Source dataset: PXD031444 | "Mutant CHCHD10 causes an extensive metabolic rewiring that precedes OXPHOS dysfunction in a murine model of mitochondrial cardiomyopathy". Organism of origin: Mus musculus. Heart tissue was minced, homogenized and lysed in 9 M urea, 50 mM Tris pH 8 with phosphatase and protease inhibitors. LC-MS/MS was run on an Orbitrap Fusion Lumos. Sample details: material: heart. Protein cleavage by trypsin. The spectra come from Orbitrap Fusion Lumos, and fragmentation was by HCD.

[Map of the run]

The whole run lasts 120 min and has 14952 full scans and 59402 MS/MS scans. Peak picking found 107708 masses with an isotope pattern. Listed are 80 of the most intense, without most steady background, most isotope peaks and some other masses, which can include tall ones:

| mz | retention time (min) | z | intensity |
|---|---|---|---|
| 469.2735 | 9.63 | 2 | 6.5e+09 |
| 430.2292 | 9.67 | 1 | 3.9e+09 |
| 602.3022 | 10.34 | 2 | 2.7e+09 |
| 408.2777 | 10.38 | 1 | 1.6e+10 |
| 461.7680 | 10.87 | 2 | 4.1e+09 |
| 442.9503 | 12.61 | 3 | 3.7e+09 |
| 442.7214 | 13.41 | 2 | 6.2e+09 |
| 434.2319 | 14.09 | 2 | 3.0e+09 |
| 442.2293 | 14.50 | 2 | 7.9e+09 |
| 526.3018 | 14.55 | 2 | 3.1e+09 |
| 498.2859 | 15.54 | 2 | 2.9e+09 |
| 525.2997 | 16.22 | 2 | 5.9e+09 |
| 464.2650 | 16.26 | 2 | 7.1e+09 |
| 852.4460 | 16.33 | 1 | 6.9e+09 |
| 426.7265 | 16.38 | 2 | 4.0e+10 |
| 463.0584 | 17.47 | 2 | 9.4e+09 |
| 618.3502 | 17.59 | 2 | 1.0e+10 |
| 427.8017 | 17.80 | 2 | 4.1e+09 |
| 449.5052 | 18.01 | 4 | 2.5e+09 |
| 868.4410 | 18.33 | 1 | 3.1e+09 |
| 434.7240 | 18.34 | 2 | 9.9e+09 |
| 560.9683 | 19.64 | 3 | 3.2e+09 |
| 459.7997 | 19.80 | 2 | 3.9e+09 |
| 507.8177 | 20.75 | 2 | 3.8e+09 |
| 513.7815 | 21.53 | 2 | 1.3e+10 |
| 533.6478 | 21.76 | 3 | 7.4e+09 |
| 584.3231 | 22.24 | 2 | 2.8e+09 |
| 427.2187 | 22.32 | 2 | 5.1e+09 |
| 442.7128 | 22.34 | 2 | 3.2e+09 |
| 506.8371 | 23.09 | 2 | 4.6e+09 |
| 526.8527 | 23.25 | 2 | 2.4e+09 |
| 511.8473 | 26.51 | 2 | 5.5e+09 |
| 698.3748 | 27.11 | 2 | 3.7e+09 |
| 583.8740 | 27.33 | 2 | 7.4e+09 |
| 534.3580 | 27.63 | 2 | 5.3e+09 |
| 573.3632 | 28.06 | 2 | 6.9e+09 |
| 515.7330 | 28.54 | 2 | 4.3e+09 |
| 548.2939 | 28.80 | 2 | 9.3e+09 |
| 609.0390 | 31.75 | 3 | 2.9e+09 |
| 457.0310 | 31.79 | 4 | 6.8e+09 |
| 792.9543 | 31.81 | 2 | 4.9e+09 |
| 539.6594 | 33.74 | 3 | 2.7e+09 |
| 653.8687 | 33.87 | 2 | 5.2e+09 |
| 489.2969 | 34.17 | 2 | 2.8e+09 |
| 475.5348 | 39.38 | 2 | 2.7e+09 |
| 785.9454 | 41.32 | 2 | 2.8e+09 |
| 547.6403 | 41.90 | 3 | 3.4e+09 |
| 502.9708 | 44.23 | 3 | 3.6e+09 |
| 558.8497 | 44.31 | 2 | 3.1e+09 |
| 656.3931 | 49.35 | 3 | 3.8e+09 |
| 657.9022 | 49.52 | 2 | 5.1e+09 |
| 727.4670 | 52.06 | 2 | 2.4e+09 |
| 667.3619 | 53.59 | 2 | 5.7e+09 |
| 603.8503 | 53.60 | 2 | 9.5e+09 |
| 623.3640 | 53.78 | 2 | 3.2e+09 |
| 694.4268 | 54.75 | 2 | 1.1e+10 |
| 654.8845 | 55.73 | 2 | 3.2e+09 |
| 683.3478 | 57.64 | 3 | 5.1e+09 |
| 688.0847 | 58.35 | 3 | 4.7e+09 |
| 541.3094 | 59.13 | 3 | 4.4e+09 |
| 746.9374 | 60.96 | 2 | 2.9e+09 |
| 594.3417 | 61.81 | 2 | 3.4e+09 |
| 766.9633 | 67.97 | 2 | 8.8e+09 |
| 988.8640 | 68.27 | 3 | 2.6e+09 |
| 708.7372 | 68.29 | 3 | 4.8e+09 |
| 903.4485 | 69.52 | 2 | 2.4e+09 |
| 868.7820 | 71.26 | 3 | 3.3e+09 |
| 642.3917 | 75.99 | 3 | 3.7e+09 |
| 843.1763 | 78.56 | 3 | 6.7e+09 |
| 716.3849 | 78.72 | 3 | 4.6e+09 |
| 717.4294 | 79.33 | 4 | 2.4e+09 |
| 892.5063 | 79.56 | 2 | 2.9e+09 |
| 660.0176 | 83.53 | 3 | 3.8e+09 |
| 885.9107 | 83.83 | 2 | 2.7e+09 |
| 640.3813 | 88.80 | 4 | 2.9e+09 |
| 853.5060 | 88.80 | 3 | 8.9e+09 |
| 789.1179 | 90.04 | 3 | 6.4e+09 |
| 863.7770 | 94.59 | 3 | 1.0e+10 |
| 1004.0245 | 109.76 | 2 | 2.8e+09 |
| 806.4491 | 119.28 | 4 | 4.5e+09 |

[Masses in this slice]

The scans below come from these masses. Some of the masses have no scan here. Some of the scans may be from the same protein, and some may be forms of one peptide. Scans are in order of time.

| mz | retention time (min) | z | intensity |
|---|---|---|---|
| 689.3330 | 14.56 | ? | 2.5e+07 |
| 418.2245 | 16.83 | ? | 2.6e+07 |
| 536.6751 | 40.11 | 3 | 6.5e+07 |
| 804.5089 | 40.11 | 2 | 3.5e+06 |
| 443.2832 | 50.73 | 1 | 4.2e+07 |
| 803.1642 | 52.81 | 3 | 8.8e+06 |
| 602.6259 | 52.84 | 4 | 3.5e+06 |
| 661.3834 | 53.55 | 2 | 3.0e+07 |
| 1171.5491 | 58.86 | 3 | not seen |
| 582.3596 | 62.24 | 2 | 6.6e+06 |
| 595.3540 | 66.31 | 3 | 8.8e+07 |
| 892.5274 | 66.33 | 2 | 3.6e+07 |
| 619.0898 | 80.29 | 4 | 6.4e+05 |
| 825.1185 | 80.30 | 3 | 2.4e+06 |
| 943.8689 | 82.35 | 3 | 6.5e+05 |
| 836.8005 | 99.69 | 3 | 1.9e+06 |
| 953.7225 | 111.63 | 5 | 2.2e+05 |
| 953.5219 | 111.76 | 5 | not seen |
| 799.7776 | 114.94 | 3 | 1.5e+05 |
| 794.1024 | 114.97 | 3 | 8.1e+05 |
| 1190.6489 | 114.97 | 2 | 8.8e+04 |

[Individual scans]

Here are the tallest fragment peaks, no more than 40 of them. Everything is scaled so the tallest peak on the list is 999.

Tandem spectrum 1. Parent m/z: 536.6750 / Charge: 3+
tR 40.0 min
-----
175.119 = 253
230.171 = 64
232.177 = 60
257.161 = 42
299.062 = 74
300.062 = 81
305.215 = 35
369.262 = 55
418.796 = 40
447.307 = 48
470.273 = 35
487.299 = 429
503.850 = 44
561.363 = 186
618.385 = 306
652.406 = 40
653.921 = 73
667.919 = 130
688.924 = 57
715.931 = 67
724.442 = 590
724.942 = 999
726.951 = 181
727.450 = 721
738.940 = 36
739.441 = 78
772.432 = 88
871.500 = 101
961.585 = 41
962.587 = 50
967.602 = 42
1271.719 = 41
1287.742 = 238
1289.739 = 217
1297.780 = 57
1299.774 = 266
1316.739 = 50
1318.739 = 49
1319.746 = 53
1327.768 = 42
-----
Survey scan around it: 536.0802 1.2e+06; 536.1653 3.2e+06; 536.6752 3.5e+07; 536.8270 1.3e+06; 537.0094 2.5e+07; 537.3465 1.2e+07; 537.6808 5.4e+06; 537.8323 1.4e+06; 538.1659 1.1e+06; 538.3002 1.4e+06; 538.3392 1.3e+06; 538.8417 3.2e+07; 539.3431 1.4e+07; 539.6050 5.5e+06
Potential peptides:
* (+304.21)-K(+304.21)VGIDNVVR (confidence 99%)
Annotated peaks: {"175.119": "y1", "257.161": "y2-NH3", "305.215": "intact tag", "369.262": "b1++", "418.796": "b2++", "447.307": "b3++", "470.273": "y4-NH3", "487.299": "y4", "503.850": "b4++", "561.363": "b5++", "618.385": "b6++", "667.919": "b7++", "772.432": "y7", "871.500": "y8"}

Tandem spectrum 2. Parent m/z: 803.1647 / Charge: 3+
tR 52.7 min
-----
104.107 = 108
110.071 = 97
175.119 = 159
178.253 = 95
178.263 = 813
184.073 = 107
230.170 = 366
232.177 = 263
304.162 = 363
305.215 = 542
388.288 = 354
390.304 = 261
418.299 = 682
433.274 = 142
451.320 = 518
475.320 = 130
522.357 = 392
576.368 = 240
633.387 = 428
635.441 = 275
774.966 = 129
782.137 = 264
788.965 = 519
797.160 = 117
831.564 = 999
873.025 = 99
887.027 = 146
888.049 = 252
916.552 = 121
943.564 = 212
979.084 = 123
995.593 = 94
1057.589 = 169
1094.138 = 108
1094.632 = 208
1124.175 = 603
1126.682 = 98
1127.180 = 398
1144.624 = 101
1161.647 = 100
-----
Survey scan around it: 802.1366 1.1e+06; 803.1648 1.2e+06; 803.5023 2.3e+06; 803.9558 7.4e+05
Potential peptides:
* (+304.21)-IGTGPPTESK(+304.21)PVIAK(+304.21) (confidence 99%)
Annotated peaks: {"305.215": "intact tag", "390.304": "a1", "418.299": "b1", "451.320": "y1", "475.320": "b2", "522.357": "y2", "576.368": "b3", "633.387": "b4", "635.441": "y3", "788.965": "b10++", "797.160": "prec-H2O+++", "831.564": "y5", "887.027": "b12++", "888.049": "y11++", "916.552": "y12++", "943.564": "b13++", "979.084": "b14++", "995.593": "y14++", "1057.589": "b8", "1144.624": "b9"}

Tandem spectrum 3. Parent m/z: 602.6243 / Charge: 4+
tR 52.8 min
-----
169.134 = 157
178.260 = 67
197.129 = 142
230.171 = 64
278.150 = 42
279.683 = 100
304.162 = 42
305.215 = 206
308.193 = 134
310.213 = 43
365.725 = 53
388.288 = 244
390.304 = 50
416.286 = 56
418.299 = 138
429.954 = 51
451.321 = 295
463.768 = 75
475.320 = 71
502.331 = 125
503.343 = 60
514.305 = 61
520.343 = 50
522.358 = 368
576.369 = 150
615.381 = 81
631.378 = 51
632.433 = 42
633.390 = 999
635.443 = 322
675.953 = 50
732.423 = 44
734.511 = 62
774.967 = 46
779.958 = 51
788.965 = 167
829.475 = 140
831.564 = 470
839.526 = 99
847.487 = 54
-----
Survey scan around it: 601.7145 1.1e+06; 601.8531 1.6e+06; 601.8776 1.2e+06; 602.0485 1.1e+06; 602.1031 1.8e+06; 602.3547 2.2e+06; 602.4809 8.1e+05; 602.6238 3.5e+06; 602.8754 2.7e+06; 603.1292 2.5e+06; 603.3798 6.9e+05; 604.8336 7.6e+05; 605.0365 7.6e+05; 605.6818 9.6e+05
Same neutral mass as scan 2, at another charge and at about the same time. Shared peaks include scan 2's b2, b3, b4, b10++, y1, y2, y3 and y5.
Potential peptides:
* (+304.21)-IGTGPPTESK(+304.21)PVIAK(+304.21) (confidence 99%)
Annotated peaks: {"169.134": "int. PV-CO", "197.129": "int. PV", "305.215": "intact tag", "310.213": "int. PVI", "390.304": "a1", "416.286": "y5++", "418.299": "b1", "451.321": "y1", "475.320": "b2", "502.331": "int. SK(+304.21)-H2O", "520.343": "int. SK(+304.21)", "522.358": "y2", "576.369": "b3", "615.381": "b4-H2O", "632.433": "y6++", "633.390": "b4", "635.443": "y3", "675.953": "y7++", "734.511": "y4", "779.958": "b10-H2O++", "788.965": "b10++", "831.564": "y5", "839.526": "y10++", "847.487": "int. PTESK(+304.21)"}

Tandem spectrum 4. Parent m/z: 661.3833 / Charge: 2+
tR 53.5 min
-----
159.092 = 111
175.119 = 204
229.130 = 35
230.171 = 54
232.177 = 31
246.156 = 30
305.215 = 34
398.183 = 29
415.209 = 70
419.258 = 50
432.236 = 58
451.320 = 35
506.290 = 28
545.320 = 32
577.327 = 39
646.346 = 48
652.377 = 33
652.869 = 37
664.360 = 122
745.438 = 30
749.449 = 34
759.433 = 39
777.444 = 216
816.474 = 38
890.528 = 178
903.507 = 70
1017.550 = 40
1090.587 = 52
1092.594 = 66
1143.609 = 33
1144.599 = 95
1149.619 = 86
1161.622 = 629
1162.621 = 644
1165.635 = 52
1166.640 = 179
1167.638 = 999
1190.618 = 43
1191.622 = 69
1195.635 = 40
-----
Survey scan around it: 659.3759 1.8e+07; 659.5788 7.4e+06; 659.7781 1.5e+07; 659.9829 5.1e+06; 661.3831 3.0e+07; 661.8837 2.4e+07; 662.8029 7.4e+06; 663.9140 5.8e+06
Potential peptides:
* (+304.21)-NSASLIWAR (confidence 99%)
Annotated peaks: {"159.092": "immonium W", "175.119": "y1", "229.130": "y2-NH3", "246.156": "y2", "305.215": "intact tag", "415.209": "y3-NH3", "419.258": "b1", "432.236": "y3", "506.290": "b2", "545.320": "y4", "577.327": "b3", "646.346": "b4-H2O", "652.377": "prec-H2O++", "652.869": "prec-NH3++", "664.360": "b4", "745.438": "y6", "749.449": "a5", "759.433": "b5-H2O", "777.444": "b5", "816.474": "y7", "890.528": "b6", "903.507": "y8"}

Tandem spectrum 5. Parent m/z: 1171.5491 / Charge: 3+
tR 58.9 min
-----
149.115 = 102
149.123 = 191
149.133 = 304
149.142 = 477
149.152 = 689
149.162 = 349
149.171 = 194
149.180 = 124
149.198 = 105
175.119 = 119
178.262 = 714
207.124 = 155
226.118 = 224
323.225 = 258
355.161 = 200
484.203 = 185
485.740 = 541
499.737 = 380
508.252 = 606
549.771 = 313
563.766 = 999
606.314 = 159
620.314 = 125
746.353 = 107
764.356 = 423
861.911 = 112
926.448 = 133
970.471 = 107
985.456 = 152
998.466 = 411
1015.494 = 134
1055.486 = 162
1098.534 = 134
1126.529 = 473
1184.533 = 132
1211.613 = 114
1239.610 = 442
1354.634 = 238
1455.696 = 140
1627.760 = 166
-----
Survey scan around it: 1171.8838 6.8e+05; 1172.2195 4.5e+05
Potential peptides: no confident match

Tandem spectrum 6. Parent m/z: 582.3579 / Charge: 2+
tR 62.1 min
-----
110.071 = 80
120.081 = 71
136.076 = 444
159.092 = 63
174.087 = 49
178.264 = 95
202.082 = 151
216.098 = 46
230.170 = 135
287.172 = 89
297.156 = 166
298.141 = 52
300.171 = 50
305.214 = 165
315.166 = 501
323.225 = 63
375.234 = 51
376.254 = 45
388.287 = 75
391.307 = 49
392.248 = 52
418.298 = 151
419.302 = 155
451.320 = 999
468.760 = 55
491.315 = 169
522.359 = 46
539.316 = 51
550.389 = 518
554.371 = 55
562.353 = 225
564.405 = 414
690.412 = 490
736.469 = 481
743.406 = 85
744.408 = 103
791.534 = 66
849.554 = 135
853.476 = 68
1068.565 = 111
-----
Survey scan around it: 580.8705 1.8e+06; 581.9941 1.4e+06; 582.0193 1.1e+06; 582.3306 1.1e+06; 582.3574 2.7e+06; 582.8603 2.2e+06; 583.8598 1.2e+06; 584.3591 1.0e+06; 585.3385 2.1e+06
Potential peptides:
* NSLLWVK(+304.21) (confidence 50%)
* NSILWVK(+304.21) (confidence 50%)
Annotated peaks for the first candidate: {"159.092": "immonium W", "174.087": "a2", "202.082": "b2", "287.172": "a3", "297.156": "b3-H2O", "298.141": "b3-NH3", "300.171": "int. LW", "305.214": "intact tag", "315.166": "b3", "451.320": "y1", "550.389": "y2", "736.469": "y3", "849.554": "y4"}

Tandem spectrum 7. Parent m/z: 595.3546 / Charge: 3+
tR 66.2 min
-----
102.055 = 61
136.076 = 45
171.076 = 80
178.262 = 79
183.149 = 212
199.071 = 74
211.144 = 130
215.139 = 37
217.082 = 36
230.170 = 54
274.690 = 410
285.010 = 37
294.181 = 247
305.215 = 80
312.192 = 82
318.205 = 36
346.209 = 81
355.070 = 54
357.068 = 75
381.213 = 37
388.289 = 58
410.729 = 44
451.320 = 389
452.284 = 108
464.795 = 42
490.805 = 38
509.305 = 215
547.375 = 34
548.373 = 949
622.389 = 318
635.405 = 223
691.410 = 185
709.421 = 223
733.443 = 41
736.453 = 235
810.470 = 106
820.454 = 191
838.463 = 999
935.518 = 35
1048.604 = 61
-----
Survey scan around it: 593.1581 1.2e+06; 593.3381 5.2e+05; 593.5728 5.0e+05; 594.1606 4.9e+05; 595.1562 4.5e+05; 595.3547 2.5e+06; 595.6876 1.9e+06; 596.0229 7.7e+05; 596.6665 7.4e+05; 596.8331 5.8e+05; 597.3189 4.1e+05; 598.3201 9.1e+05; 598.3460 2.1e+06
Potential peptides:
* (+304.21)-FGISEPLTSPK(+304.21) (confidence 99%)
Annotated peaks: {"102.055": "immonium E", "183.149": "int. PL-CO", "199.071": "int. SE-H2O", "211.144": "int. PL", "215.139": "int. LT", "217.082": "int. SE", "274.690": "y2++", "294.181": "int. PLT-H2O", "305.215": "intact tag", "312.192": "int. PLT", "318.205": "y3++", "451.320": "y1", "452.284": "b1", "464.795": "y6-H2O++", "509.305": "b2", "548.373": "y2", "622.389": "b3", "635.405": "y3", "691.410": "b4-H2O", "709.421": "b4", "736.453": "y4", "810.470": "a5", "820.454": "b5-H2O", "838.463": "b5", "935.518": "b6", "1048.604": "b7"}

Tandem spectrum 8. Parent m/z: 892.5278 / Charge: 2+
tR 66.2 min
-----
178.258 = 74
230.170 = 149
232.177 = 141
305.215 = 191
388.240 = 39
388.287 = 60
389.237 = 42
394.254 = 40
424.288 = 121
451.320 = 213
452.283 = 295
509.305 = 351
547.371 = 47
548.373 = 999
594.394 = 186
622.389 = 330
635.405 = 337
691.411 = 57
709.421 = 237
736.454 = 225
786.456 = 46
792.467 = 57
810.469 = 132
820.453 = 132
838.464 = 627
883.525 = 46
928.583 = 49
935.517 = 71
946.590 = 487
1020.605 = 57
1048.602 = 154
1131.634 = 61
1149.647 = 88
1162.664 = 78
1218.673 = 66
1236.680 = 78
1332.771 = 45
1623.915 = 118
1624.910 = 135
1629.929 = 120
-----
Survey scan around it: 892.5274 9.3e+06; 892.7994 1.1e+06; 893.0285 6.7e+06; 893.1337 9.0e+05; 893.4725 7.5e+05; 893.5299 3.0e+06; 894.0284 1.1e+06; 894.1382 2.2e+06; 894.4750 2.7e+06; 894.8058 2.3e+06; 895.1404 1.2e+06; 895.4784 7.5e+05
Same neutral mass as scan 7, in a different charge state and at about the same time. Shared peaks include that scan's b4, b5, b6, b7, y1, y2, y3 and y4.
Potential peptides:
* (+304.21)-FGISEPLTSPK(+304.21) (confidence 99%)
Annotated peaks: {"305.215": "intact tag", "424.288": "a1", "451.320": "y1", "452.283": "b1", "509.305": "b2", "548.373": "y2", "594.394": "a3", "622.389": "b3", "635.405": "y3", "691.411": "b4-H2O", "709.421": "b4", "736.454": "y4", "810.469": "a5", "820.453": "b5-H2O", "838.464": "b5", "883.525": "prec-H2O++", "928.583": "y6-H2O", "935.517": "b6", "946.590": "y6", "1020.605": "a7", "1048.602": "b7", "1131.634": "b8-H2O", "1149.647": "b8", "1162.664": "y8", "1218.673": "b9-H2O", "1236.680": "b9", "1332.771": "y10"}

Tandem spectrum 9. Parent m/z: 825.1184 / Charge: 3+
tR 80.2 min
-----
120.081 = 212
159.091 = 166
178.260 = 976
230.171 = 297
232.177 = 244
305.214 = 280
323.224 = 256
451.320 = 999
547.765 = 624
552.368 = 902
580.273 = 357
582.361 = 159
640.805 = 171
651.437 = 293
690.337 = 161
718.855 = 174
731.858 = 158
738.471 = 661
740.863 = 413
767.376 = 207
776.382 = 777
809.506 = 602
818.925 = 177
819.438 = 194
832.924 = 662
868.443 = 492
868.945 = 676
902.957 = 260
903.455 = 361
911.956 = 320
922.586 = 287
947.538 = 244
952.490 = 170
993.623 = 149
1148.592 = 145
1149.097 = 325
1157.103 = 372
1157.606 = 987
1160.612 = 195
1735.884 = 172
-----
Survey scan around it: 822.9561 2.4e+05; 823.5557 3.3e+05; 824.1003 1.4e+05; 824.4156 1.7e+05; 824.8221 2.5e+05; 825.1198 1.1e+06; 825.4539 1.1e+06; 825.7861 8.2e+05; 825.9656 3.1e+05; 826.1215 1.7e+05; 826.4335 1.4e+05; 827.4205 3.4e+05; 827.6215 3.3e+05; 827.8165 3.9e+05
Potential peptides:
* (+304.21)-C(+57.02)DVSRGDWVTALASVTK(+304.21) (confidence 99%)
Annotated peaks: {"159.091": "immonium W", "305.214": "intact tag", "451.320": "y1", "547.765": "b7++", "552.368": "y2", "580.273": "b2", "640.805": "b8++", "651.437": "y3", "690.337": "b9++", "731.858": "b10-H2O++", "738.471": "y4", "740.863": "b10++", "767.376": "b11-H2O++", "776.382": "b11++", "809.506": "y5", "819.438": "prec-NH3+++", "832.924": "b12++", "868.443": "b13++", "868.945": "b13++ 13C", "902.957": "b14-H2O++", "903.455": "b14-H2O++ 13C", "911.956": "b14++", "922.586": "y6", "947.538": "y15++", "952.490": "b15-H2O++", "993.623": "y7", "1735.884": "b13"}

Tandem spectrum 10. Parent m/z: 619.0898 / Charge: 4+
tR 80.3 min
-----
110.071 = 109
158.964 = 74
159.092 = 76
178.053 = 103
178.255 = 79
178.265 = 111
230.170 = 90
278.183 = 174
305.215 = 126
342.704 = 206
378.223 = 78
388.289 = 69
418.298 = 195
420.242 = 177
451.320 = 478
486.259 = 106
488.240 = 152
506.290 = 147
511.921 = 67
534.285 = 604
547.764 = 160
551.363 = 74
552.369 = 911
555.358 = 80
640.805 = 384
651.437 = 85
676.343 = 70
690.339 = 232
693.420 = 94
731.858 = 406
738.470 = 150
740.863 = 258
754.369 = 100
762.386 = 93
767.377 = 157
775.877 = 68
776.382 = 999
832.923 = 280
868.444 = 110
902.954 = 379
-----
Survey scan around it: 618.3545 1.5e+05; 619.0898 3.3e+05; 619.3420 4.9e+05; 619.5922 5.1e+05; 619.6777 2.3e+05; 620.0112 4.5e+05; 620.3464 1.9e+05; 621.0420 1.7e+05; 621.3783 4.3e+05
Same neutral mass as scan 9, at another charge and at about the same time. The peaks in common include scan 9's b10++, b11++, b12++, b13++, y1, y2, y3 and y4.
Potential peptides:
* (+304.21)-C(+57.02)DVSRGDWVTALASVTK(+304.21) (confidence 98%)
Annotated peaks: {"159.092": "immonium W", "305.215": "intact tag", "451.320": "y1", "547.764": "b7++", "552.369": "y2", "640.805": "b8++", "651.437": "y3", "690.339": "b9++", "731.858": "b10-H2O++", "738.470": "y4", "740.863": "b10++", "767.377": "b11-H2O++", "776.382": "b11++", "832.923": "b12++", "868.444": "b13++", "902.954": "b14-H2O++"}

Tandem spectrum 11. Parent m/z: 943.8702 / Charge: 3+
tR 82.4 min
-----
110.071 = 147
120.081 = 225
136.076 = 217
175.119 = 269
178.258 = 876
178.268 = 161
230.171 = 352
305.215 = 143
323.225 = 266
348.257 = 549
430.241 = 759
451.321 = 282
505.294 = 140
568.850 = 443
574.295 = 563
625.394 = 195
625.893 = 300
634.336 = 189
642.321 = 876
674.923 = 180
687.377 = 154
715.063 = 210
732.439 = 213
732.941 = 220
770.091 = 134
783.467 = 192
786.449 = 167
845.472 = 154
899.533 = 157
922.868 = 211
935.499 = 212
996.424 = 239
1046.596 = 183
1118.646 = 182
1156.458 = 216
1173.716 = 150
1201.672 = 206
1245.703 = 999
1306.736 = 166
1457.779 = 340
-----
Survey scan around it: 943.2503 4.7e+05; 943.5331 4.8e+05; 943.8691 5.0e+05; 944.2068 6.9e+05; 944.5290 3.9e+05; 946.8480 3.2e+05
Potential peptides:
* (+304.21)-K(+304.21)GQVDLVDTM(+15.99)AFLVIPNSTR picked at isotope +1 (confidence 99%)
Annotated peaks: {"120.081": "immonium F", "175.119": "y1", "305.215": "intact tag", "568.850": "b5++", "574.295": "y5", "625.394": "b6++", "625.893": "b6++ 13C", "674.923": "b7++", "687.377": "y6", "732.439": "b8++", "732.941": "b8++ 13C", "786.449": "y7", "899.533": "y8", "1046.596": "y9"}

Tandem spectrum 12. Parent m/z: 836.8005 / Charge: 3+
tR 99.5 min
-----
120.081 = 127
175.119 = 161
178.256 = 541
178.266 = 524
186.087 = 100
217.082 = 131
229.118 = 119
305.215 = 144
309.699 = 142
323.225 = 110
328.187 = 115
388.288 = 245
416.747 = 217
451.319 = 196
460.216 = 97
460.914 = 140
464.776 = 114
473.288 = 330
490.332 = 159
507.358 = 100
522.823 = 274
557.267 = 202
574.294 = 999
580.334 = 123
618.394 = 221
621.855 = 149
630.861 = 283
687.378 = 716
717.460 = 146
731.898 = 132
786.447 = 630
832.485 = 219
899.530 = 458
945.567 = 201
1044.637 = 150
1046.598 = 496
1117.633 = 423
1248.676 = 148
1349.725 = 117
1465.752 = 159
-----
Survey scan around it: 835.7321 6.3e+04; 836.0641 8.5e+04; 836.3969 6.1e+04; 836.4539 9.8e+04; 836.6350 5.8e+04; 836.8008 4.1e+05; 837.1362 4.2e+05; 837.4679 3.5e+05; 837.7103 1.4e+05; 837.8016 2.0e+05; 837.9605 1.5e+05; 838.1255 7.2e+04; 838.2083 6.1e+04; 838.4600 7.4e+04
Potential peptides:
* K(+304.21)GQVDLVDTMAFLVIPNSTR (confidence 90%)
* (+304.21)-KGQVDLVDTMAFLVIPNSTR (confidence 5%)
Annotated peaks for the first candidate: {"120.081": "immonium F", "175.119": "y1", "186.087": "int. GQ", "217.082": "int. DT", "229.118": "int. DL", "305.215": "intact tag", "309.699": "b3++", "328.187": "int. VDL", "416.747": "b5++", "460.216": "y4-NH3", "464.776": "b6-NH3++", "473.288": "b6++", "490.332": "b2", "522.823": "b7++", "557.267": "y5-NH3", "574.294": "y5", "580.334": "b8++", "618.394": "b3", "621.855": "b9-H2O++", "630.861": "b9++", "687.378": "y6", "717.460": "b4", "731.898": "b11++", "786.447": "y7", "832.485": "b5", "899.530": "y8", "945.567": "b6", "1044.637": "b7", "1046.598": "y9", "1117.633": "y10", "1248.676": "y11", "1349.725": "y12"}

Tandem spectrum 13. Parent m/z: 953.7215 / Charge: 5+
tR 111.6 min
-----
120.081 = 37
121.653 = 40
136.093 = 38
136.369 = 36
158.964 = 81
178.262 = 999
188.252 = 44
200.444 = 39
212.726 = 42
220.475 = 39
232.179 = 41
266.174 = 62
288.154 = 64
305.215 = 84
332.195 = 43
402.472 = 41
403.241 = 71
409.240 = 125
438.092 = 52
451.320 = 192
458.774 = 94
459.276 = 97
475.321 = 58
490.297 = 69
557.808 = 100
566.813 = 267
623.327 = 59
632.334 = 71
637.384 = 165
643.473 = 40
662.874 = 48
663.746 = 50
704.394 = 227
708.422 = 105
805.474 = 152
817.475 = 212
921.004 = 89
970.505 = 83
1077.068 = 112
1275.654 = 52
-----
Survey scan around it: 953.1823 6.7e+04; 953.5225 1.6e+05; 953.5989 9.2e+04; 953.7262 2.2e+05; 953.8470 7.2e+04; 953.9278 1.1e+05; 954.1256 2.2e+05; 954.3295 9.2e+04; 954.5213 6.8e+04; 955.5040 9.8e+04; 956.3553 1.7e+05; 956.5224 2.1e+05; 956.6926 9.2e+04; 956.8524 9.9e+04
Potential peptides:
* (+304.21)-GQVDLVDTMAFLVIPNSTRDDSGK(+304.21)YSLTLVNPAGEK(+304.21) picked at isotope +1 (confidence 40%)
* (+304.21)-GQVDLVDTMAFLVIPNSTRDDSGK(+304.21)YSLTLVN(+0.98)PAGEK(+304.21) (confidence 15%)
* (+304.21)-GQVDLVDTMAFLVIPN(+0.98)STRDDSGK(+304.21)YSLTLVNPAGEK(+304.21) (confidence 5%)
Annotated peaks for the first candidate: {"120.081": "immonium F", "305.215": "intact tag", "332.195": "int. AFL", "403.241": "y5++", "451.320": "y1", "490.297": "b2", "637.384": "y3", "704.394": "b4", "708.422": "y4", "805.474": "y5", "817.475": "b5"}

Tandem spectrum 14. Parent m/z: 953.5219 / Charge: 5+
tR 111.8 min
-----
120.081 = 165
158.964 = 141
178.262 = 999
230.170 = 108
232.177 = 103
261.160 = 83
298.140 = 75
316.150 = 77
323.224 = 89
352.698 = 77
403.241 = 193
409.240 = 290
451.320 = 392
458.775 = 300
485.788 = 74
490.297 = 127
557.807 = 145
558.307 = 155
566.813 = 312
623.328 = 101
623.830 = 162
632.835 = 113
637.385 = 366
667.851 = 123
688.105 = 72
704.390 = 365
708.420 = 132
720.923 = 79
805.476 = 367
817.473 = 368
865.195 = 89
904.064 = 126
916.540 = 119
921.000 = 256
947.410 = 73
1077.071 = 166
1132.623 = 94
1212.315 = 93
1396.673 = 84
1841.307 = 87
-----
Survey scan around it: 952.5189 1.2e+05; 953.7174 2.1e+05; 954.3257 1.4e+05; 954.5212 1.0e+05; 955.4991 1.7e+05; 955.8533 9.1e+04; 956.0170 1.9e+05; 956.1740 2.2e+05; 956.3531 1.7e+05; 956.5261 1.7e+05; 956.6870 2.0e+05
Potential peptides:
* (+304.21)-GQVDLVDTMAFLVIPNSTRDDSGK(+304.21)YSLTLVNPAGEK(+304.21) (confidence 90%)
Annotated peaks: {"120.081": "immonium F", "298.140": "int. VDT-H2O", "316.150": "int. VDT", "403.241": "y5++", "451.320": "y1", "490.297": "b2", "637.385": "y3", "704.390": "b4", "708.420": "y4", "805.476": "y5", "817.473": "b5", "916.540": "b6", "1132.623": "b8"}

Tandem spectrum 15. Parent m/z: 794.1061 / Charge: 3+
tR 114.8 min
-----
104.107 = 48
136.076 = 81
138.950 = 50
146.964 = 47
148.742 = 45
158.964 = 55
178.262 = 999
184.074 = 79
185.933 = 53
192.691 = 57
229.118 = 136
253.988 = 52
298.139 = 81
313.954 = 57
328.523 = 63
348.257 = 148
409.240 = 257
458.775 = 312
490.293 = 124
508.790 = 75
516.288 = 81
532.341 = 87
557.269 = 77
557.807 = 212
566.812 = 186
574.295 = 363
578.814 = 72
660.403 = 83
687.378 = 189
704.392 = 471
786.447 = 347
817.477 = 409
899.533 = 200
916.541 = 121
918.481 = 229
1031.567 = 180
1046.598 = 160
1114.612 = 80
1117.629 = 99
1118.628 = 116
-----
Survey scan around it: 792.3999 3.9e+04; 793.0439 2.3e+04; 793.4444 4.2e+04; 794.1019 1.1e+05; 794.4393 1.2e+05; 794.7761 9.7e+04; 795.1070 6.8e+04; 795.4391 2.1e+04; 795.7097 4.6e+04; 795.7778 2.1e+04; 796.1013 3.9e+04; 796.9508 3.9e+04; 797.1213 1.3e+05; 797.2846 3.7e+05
Relative to scan 12, this peptide measures about 128.08 Da lighter. Shared peaks include scan 12's y5, y6, y7, y8, y9 and y10. Shifted by that mass: scan 12's b5 to 704.392 (b4 here), b6 to 817.477 (b5 here), b7 to 916.541 (b6 here).
Potential peptides:
* (+304.21)-GQVDLVDTMAFLVIPNSTR (confidence 90%)
Annotated peaks: {"229.118": "int. DL", "490.293": "b2", "557.269": "y5-NH3", "574.295": "y5", "687.378": "y6", "704.392": "b4", "786.447": "y7", "817.477": "b5", "899.533": "y8", "916.541": "b6", "1031.567": "b7", "1046.598": "y9", "1114.612": "b8-H2O", "1117.629": "y10", "1118.628": "y10 13C"}

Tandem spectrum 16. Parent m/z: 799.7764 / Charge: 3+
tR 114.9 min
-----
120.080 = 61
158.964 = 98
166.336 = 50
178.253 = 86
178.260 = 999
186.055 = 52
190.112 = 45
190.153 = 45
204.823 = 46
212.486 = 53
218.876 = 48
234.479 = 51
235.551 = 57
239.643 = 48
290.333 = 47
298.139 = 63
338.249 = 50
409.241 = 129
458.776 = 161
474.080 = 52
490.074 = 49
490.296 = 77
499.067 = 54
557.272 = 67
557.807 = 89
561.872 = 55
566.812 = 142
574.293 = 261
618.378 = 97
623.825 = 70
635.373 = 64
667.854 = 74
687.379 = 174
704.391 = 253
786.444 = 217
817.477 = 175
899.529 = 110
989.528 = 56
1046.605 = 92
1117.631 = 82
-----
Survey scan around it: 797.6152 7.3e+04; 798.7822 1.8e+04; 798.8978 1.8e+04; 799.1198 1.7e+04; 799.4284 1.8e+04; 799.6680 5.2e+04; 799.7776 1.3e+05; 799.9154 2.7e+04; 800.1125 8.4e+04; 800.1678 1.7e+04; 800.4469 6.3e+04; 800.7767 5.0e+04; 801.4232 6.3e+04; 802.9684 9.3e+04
Potential peptides:
* (+304.21)-GQVDLVDTM(+15.99)AFLVIPNSTR picked at isotope +1 (confidence 90%)
Annotated peaks: {"120.080": "immonium F", "490.296": "b2", "557.272": "y5-NH3", "574.293": "y5", "623.825": "y11-H2O++", "687.379": "y6", "704.391": "b4", "786.444": "y7", "817.477": "b5", "899.529": "y8", "1046.605": "y9", "1117.631": "y10"}

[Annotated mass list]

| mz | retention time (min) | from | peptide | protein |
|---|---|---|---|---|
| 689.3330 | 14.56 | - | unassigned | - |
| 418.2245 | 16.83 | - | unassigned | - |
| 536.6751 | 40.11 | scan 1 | (+304.21)-K(+304.21)VGIDNVVR | Ttn |
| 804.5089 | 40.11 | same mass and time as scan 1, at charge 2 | (+304.21)-K(+304.21)VGIDNVVR | Ttn |
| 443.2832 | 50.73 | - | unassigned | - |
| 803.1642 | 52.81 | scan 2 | (+304.21)-IGTGPPTESK(+304.21)PVIAK(+304.21) | Ttn |
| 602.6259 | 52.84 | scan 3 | (+304.21)-IGTGPPTESK(+304.21)PVIAK(+304.21) | Ttn |
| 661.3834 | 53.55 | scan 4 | (+304.21)-NSASLIWAR | Ttn |
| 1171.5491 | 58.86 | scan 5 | unassigned | - |
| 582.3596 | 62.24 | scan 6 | NSLLWVK(+304.21) (I or L uncertain) | Ttn (or a close relative) |
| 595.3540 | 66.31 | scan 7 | (+304.21)-FGISEPLTSPK(+304.21) | Ttn |
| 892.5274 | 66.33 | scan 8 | (+304.21)-FGISEPLTSPK(+304.21) | Ttn |
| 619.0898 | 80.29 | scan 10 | (+304.21)-C(+57.02)DVSRGDWVTALASVTK(+304.21) | Ttn |
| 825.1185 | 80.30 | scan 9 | (+304.21)-C(+57.02)DVSRGDWVTALASVTK(+304.21) | Ttn |
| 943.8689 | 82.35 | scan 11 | (+304.21)-K(+304.21)GQVDLVDTM(+15.99)AFLVIPNSTR picked at isotope +1 | Ttn |
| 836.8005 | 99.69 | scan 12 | K(+304.21)GQVDLVDTMAFLVIPNSTR (site uncertain) | Ttn |
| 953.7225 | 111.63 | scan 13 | (+304.21)-GQVDLVDTMAFLVIPNSTRDDSGK(+304.21)YSLTLVNPAGEK(+304.21) picked at isotope +1 (only a guess) | Ttn, if the peptide is right |
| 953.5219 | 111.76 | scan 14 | (+304.21)-GQVDLVDTMAFLVIPNSTRDDSGK(+304.21)YSLTLVNPAGEK(+304.21) | Ttn |
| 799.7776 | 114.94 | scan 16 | (+304.21)-GQVDLVDTM(+15.99)AFLVIPNSTR picked at isotope +1 | Ttn |
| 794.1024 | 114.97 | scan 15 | (+304.21)-GQVDLVDTMAFLVIPNSTR | Ttn |
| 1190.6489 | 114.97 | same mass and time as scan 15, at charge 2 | (+304.21)-GQVDLVDTMAFLVIPNSTR | Ttn |

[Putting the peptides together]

- Scans 1, 2, 3, 4, 6, 7, 8, 9, 10, 11, 12, 14, 15 and 16: 9 peptides of Titin (Ttn, A2ASS6). These scans cover residues 20165-20179, 20431-20476, 20821-20837, 20861-20871, 20923-20929 and 20993-21001 of its 35213 residues. 1 of the peptides could also come from a close relative. Scan 13 may belong here too.